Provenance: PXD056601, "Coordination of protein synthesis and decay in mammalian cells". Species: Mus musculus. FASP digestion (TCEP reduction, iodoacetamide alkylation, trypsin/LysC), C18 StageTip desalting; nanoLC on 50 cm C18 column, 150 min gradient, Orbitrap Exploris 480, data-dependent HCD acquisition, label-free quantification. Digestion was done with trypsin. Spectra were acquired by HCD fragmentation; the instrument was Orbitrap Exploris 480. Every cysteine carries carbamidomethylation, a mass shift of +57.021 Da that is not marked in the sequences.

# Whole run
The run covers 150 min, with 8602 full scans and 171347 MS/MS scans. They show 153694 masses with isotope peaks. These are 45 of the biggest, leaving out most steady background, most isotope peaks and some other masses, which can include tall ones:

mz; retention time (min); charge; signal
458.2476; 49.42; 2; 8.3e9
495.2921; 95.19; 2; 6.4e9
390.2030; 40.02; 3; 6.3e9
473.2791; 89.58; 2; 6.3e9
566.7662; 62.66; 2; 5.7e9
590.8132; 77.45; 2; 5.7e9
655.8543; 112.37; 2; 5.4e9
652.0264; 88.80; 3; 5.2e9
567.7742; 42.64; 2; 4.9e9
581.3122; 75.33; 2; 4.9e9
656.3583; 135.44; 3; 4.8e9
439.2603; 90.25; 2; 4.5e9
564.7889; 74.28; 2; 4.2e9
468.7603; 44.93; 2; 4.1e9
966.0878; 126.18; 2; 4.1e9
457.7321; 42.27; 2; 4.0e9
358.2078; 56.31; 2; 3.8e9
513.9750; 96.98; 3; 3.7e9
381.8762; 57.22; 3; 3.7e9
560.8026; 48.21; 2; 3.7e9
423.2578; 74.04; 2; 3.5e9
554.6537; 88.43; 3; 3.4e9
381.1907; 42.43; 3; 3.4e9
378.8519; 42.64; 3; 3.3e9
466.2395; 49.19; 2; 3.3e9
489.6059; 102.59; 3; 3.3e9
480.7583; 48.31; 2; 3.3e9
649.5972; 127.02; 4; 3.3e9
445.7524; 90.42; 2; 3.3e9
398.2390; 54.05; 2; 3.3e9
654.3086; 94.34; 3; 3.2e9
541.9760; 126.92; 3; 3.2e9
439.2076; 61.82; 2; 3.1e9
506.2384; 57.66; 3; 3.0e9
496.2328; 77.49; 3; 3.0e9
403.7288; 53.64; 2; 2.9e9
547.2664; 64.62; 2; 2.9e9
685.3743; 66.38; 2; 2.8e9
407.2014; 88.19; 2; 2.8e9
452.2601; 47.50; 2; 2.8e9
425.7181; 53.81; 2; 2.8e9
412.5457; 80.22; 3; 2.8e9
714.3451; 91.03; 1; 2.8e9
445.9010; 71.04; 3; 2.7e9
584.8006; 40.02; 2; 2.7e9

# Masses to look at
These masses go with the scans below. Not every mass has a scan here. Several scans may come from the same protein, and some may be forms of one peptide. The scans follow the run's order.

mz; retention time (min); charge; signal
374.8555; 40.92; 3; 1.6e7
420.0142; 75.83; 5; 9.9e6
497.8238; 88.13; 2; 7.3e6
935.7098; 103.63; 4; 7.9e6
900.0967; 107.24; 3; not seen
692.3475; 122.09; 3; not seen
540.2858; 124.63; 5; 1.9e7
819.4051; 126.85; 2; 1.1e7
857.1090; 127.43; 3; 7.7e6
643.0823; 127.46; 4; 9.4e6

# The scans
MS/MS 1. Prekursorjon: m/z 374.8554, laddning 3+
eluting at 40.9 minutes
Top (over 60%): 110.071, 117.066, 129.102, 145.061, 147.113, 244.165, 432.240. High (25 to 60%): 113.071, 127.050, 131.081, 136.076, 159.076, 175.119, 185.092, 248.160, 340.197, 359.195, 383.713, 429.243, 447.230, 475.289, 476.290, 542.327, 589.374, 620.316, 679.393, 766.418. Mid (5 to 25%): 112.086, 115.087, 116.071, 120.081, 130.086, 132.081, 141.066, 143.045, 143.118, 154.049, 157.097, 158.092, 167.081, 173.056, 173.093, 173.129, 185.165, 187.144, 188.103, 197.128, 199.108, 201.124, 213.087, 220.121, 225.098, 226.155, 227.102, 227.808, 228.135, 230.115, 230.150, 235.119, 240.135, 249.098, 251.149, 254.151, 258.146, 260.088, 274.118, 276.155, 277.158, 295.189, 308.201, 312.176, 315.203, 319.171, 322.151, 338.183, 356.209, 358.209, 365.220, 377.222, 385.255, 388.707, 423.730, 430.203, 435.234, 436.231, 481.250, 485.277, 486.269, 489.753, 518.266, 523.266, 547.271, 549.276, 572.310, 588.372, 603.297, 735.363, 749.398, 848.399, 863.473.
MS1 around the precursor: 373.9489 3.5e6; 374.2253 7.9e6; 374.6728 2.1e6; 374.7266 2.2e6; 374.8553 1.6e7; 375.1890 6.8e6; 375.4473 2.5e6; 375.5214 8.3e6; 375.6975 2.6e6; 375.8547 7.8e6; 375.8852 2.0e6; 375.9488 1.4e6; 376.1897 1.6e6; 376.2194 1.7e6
Top candidate: SGDPSHLNAPK - 99%
From: Histone-lysine N-methyltransferase EHMT1 (Ehmt1, Q5DW34)
Explained peaks:
110.071	Imm-H
117.066	a2
127.050	b2-H2O
129.102	y1-H2O
130.086	y1-NH3
145.061	b2
147.113	y1
226.155	y2-H2O
244.165	y2
260.088	b3
315.203	y3
322.151	int PSH
338.183	int SHL
340.197	y6++
383.713	y7++
423.730	y8-NH3++
429.243	y4
432.240	y8++
435.234	int PSHL
436.231	int HLNA
489.753	y9++
518.266	y10++
542.327	y5
549.276	int PSHLN
620.316	int PSHLNA
679.393	y6
749.398	y7-NH3
766.418	y7
863.473	y8

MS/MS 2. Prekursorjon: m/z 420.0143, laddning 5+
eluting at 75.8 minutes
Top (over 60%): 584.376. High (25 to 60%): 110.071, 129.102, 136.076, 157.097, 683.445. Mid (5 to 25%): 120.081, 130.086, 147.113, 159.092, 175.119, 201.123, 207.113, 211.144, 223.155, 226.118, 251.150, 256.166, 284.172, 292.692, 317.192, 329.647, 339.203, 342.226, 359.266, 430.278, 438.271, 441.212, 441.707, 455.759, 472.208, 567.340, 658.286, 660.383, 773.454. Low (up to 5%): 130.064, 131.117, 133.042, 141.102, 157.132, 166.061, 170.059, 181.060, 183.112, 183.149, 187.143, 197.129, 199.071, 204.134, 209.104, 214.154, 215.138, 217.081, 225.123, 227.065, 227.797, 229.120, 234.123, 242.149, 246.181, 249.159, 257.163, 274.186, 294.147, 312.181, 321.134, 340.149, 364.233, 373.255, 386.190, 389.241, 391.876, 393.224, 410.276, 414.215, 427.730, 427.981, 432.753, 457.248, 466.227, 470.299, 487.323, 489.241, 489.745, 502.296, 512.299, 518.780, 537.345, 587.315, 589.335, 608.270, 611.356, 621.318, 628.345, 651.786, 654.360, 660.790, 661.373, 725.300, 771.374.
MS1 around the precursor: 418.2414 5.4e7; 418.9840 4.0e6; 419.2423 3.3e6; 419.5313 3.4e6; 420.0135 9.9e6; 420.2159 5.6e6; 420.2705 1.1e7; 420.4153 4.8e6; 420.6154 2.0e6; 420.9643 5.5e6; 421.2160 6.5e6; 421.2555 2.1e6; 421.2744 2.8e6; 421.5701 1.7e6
Top candidate: CDLHAVNIHGDSPLHIAAR - 90%
From: Histone-lysine N-methyltransferase EHMT1 (Ehmt1, Q5DW34)
Explained peaks:
110.071	Imm-H
133.042	a1
175.119	y1
284.172	y5++
317.192	y3
389.241	y7++
391.876	y11+++
430.278	y4
432.753	y8++
518.780	y10++
567.340	y5
587.315	y11++
608.270	b11-NH3++
651.786	b12-NH3++
Likely interfering peptide: GVVPQLVK, charge 2, m/z 420.27; its peaks: y1 147.113, b2 157.097, y2 246.181, b3 256.166, y3 359.266, y4 487.323, y5 584.376, y6 683.445

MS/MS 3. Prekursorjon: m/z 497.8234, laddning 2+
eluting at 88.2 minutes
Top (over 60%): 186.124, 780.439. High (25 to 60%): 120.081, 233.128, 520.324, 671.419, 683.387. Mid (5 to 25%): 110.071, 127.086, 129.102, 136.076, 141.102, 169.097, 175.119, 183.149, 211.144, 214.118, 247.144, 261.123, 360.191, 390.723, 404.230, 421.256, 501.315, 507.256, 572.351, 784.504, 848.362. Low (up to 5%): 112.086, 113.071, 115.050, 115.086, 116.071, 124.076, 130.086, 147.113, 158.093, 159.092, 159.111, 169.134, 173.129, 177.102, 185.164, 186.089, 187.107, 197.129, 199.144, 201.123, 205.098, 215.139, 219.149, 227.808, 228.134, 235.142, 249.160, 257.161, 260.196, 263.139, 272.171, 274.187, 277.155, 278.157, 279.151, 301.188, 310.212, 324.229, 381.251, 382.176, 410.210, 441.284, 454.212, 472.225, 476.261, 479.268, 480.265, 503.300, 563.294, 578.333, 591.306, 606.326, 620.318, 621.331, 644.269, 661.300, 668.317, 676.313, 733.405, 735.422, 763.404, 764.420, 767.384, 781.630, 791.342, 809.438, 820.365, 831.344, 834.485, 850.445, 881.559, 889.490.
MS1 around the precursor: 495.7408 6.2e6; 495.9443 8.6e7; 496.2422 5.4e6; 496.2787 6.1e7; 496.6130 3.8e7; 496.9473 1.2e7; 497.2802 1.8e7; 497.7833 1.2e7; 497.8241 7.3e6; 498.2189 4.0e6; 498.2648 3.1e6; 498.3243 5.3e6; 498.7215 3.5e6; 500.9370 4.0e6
Top candidate: IPIVAGVVAR - 95%
From: Mitochondrial glutathione transporter SLC25A40 (Slc25a40, Q8BGP6)
Explained peaks:
112.086	Imm-R-NH3
158.093	y1-NH3
175.119	y1
183.149	a2
211.144	b2
324.229	b3
441.284	y9++
501.315	y5
572.351	y6
671.419	y7
784.504	y8
881.559	y9
Likely interfering peptide: NVPYVFVR, charge 2, m/z 497.28; its peaks: b2 214.118, y2 274.187, y3 421.256, y4 520.324, y5 683.387, y6 780.439

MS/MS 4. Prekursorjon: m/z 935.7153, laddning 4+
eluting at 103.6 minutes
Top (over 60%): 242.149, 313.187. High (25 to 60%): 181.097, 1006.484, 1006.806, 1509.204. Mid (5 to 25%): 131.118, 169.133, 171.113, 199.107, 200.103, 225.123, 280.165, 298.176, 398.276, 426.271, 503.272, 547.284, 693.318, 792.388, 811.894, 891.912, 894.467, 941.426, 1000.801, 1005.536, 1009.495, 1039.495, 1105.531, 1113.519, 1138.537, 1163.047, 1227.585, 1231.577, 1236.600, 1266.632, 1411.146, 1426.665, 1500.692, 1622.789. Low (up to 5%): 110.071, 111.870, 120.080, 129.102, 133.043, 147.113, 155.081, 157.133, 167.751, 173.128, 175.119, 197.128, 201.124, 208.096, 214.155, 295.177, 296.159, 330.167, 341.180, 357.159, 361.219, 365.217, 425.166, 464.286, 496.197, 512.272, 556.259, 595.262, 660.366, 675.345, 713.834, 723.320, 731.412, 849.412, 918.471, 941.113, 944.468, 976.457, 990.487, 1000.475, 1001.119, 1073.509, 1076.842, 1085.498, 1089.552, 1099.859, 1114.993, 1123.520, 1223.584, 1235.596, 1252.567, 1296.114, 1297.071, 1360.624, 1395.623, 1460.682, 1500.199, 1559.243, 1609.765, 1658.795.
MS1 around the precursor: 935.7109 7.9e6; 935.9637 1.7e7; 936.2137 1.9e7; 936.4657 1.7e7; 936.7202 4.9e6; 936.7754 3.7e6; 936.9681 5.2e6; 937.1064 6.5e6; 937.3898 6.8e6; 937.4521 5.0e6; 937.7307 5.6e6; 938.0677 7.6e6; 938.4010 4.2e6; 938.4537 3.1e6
Top candidate: IQALPTVPVTEEHVGSGLECPVCKEDYALGESVR - 99%
From: E3 ubiquitin-protein ligase RNF126 (Rnf126, Q91YL2)
Explained peaks:
110.071	Imm-H
133.043	Imm-C(cam)
169.133	int VP-CO
171.113	int GL
173.128	int TV-CO
175.119	y1
181.097	int PT-H2O
197.128	int VP
199.107	int PT
200.103	int QA
201.124	int TV
214.155	a2
225.123	b2-NH3
242.149	b2
280.165	int PTV-H2O
295.177	b3-H2O
296.159	b3-NH3
298.176	int PTV
313.187	b3
330.167	int VTE
357.159	int CPV
361.219	y3
398.276	a4
426.271	b4
547.284	y5
556.259	int PVTEE
660.366	y6
693.318	int PVTEEH
713.834	y12++
731.412	y7
811.894	y14++
891.912	y15++
894.467	y8
1006.484	y27+++
1009.495	y9
1039.495	y28+++
1105.531	y30+++
1113.519	y20++
1138.537	y10
1163.047	y21++
1231.577	y22++
1266.632	y11
1296.114	y23++
1360.624	y24++
1411.146	y25++
1426.665	y12
1460.682	y26++
1500.199	y27-H2O++
1500.692	y27-NH3++
1509.204	y27++
1622.789	y14

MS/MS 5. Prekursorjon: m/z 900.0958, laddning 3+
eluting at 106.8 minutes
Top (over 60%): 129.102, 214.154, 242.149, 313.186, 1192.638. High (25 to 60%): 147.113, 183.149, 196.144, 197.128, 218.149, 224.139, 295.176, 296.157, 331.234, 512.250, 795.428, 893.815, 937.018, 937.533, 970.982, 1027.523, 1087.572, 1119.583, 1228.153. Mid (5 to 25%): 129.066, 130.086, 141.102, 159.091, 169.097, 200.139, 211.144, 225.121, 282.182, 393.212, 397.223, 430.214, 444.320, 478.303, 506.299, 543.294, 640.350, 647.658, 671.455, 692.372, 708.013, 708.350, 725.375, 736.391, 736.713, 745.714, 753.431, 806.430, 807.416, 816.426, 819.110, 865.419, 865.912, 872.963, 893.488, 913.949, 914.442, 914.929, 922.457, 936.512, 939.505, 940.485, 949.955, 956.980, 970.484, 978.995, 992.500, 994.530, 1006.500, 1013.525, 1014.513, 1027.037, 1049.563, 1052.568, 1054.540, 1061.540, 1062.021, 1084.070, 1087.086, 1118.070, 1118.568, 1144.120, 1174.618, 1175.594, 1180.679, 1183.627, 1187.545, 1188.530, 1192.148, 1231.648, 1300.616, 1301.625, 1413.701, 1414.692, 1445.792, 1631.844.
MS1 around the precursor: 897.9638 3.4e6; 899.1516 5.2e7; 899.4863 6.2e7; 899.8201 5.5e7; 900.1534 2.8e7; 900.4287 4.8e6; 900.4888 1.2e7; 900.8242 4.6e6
Top candidate: unassigned

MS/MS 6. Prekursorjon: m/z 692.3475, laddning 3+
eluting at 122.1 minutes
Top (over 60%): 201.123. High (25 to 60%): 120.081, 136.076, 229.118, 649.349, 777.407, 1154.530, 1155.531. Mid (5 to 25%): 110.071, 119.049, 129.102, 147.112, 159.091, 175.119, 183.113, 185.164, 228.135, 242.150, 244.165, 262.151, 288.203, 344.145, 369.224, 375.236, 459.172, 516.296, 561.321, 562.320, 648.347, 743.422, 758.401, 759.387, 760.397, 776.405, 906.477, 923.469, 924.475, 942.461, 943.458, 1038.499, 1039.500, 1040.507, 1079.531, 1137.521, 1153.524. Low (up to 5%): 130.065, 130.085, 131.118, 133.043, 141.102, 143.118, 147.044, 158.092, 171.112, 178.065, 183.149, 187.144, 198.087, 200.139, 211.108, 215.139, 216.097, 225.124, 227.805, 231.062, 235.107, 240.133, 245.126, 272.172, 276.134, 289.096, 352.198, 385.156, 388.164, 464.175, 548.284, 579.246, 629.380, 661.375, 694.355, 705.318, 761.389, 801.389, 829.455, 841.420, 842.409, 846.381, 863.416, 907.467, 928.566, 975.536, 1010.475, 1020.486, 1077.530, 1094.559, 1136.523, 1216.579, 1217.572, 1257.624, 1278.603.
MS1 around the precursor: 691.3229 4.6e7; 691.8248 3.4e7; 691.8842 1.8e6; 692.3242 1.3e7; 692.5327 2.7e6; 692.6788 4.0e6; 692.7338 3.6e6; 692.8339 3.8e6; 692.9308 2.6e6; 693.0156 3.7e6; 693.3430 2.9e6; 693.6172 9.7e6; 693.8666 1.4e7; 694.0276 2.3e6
Top candidate: LQFSNDIYSTYNLFPPR - 99%
From: m7GpppX diphosphatase (Dcps, Q9DAR7)
Explained peaks:
120.081	Imm-F
136.076	Imm-Y
158.092	y1-NH3
175.119	y1
225.124	b2-NH3
242.150	b2
272.172	y2
352.198	y3-NH3
369.224	y3
516.296	y4
629.380	y5
705.318	b6
743.422	y6
801.389	b7-NH3
906.477	y7
1077.530	y9-NH3
1094.559	y9
1257.624	y10
Likely interfering peptide: DLDDFQSWLSR, charge 2, m/z 691.33; its peaks: b2 229.118, y2 262.151, b3 344.145, y3 375.236, b4 459.172, y5 648.347, y6 776.405, y7 923.469, y8 1038.499, y9 1153.524

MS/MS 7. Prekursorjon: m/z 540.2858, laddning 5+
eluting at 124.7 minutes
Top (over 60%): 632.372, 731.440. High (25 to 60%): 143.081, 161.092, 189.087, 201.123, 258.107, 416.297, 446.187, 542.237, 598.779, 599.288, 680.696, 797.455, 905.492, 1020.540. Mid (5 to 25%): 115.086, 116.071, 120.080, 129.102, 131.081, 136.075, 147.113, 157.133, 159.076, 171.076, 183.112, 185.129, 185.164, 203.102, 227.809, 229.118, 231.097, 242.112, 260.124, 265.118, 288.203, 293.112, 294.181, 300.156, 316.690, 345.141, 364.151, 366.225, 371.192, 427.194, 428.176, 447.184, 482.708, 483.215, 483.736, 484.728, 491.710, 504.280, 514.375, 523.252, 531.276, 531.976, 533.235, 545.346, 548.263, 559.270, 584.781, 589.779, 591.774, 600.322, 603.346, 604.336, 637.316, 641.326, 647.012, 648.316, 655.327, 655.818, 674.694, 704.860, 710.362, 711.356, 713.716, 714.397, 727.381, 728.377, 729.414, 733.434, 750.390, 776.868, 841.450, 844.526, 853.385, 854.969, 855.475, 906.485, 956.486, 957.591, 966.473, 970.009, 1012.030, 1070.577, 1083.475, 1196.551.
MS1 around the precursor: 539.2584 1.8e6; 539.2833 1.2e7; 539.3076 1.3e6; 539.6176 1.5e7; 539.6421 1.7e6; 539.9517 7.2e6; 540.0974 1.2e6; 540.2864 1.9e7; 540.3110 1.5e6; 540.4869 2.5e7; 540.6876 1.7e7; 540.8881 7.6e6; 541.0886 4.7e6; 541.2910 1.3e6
Top candidate: TSAADLVTETDHRVEDLIVSELRK - 99%
From: Inositol monophosphatase 2 (Impa2, Q91UZ5)
Explained peaks:
115.086	int AA-CO
129.102	y1-H2O
131.081	int SA-CO
143.081	int AA
147.113	y1
159.076	int SA
161.092	a2
171.076	b2-H2O
183.112	int VT-H2O
189.087	b2
201.123	int VT
203.102	int TE-CO
229.118	int DL
231.097	int TE
242.112	b3-H2O
258.107	int AAD
260.124	b3
300.156	int ADL
316.690	y5++
345.141	int SAAD
366.225	y6++
371.192	int AADL
416.297	y3
428.176	b5-H2O
446.187	b5
531.276	a6
531.976	y13+++
545.346	y4
559.270	b6
632.372	y5
647.012	y16+++
680.696	y17+++
713.716	y18+++
731.440	y6
797.455	y13++
844.526	y7
854.969	y14++
855.475	y14++ isotope
905.492	y15++
970.009	y16++
1012.030	y17-NH3++
1020.540	y17++

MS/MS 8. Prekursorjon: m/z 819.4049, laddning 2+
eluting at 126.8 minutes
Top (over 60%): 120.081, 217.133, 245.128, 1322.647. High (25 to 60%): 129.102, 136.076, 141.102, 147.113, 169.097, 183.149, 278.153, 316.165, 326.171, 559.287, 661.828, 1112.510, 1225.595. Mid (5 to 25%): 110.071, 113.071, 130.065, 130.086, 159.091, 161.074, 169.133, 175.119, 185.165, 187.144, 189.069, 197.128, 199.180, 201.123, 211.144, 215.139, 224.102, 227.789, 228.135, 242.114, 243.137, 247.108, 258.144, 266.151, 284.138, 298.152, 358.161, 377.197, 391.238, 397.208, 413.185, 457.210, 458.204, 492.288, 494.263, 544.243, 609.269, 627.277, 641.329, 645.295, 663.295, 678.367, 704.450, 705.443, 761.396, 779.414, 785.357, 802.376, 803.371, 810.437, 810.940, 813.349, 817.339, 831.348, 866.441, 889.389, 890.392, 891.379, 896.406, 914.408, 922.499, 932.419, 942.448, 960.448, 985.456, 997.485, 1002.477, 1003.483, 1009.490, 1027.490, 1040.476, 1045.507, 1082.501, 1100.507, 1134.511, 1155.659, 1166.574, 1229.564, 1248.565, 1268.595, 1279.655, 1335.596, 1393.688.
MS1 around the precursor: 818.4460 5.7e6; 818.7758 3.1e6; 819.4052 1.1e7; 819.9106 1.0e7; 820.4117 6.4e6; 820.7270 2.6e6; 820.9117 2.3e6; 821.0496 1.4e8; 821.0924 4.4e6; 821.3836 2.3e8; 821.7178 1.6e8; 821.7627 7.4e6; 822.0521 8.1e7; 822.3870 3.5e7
Top candidate: FPAPLDMSTWTIMK - 99%
From: Mitochondrial glutathione transporter SLC25A40 (Slc25a40, Q8BGP6)
Explained peaks:
120.081	Imm-F
129.102	y1-H2O
130.086	y1-NH3
141.102	int PA-CO
147.113	y1
159.091	Imm-W
169.097	int PA
183.149	int PL-CO
187.144	int TI-CO
197.128	int TI-H2O
211.144	int PL
215.139	int TI
217.133	a2
245.128	b2
266.151	int PAP
278.153	y2
298.152	b3-H2O
316.165	b3
326.171	int PLD
391.238	y3
397.208	int APLD
457.210	int PLDM
492.288	y4
494.263	int PAPLD
544.243	int PLDMS
641.329	b6
645.295	int PLDMST
661.828	y11++
678.367	y5
761.396	y6-H2O
779.414	y6
866.441	y7
960.448	b9
997.485	y8
1112.510	y9
1225.595	y10
1229.564	b11-H2O
1322.647	y11
1393.688	y12

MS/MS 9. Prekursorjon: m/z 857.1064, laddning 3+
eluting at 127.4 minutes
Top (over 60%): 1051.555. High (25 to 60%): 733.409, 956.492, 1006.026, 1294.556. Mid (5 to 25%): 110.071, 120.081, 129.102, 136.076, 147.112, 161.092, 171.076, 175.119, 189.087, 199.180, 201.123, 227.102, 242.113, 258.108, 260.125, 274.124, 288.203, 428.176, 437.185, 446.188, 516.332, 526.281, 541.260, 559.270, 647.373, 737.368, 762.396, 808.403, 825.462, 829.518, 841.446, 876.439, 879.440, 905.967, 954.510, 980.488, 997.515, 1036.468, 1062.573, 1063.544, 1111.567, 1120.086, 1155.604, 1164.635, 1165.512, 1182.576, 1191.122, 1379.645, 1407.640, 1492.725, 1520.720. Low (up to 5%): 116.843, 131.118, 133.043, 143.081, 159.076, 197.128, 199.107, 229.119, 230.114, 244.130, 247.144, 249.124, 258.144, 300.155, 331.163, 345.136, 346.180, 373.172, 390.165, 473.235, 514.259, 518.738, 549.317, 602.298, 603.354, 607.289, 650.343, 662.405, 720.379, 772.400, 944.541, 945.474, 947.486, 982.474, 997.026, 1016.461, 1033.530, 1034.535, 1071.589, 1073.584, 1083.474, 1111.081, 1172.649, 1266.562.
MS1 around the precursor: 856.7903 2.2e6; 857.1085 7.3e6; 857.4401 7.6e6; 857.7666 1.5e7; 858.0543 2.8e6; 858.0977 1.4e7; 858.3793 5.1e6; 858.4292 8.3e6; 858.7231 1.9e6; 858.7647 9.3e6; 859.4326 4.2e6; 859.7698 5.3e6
Relative to scan 7, the neutral mass is about 128.10 Da lighter. Shared peaks include scan 7's b2, b3, b5 and b6. Shifted by that mass, divided by the ion's charge: scan 7's y3 to 288.203 (y2 here), y13++ to 733.409 (y12++ here), y15++ to 841.446 (y14++ here), y16++ to 905.967 (y15++ here), y17++ to 956.492 (y16++ here).
Top candidate: TSAADLVTETDHRVEDLIVSELR - 99%
From: Inositol monophosphatase 2 (Impa2, Q91UZ5)
Explained peaks:
110.071	Imm-H
143.081	int AA
159.076	int SA
161.092	a2
171.076	b2-H2O
175.119	y1
189.087	b2
201.123	int VT
229.119	int DL
230.114	int SAA
242.113	b3-H2O
244.130	y4-NH3++
258.108	int AAD
260.125	b3
288.203	y2
300.155	int ADL
331.163	b4
428.176	b5-H2O
446.188	b5
541.260	b6-H2O
559.270	b6
733.409	y12++
829.518	y7
841.446	y14++
905.967	y15++
944.541	y8
947.486	y16-H2O++
956.492	y16++
997.026	y17-H2O++
997.515	y17-NH3++
1006.026	y17++
1033.530	b19++
1062.573	y18++
1073.584	y9
1111.081	y19-H2O++
1111.567	y19-NH3++
1120.086	y19++
1155.604	y20++
1172.649	y10
1191.122	y21++
1379.645	b13-H2O

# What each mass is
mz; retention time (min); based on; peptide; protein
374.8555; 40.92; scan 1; SGDPSHLNAPK; Ehmt1
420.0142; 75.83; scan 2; CDLHAVNIHGDSPLHIAAR; Ehmt1
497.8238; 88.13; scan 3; IPIVAGVVAR; Slc25a40
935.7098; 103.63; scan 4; IQALPTVPVTEEHVGSGLECPVCKEDYALGESVR; Rnf126
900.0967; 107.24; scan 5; no label; -
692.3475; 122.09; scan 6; LQFSNDIYSTYNLFPPR; Dcps
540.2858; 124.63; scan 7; TSAADLVTETDHRVEDLIVSELRK; Impa2
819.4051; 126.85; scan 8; FPAPLDMSTWTIMK; Slc25a40
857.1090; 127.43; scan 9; TSAADLVTETDHRVEDLIVSELR; Impa2
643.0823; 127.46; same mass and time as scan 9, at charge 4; TSAADLVTETDHRVEDLIVSELR; Impa2

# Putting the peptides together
- Scans 1 and 2: 2 peptides of Histone-lysine N-methyltransferase EHMT1 (Ehmt1, Q5DW34). These scans cover residues 62-72 and 928-946 of its 1296 residues.
- Scans 3 and 8: 2 peptides of Mitochondrial glutathione transporter SLC25A40 (Slc25a40, Q8BGP6). These scans cover residues 144-153 and 276-289 of its 337 residues.
- Scans 7 and 9: 2 peptides of Inositol monophosphatase 2 (Impa2, Q91UZ5). These scans cover residues 50-73 of its 290 residues.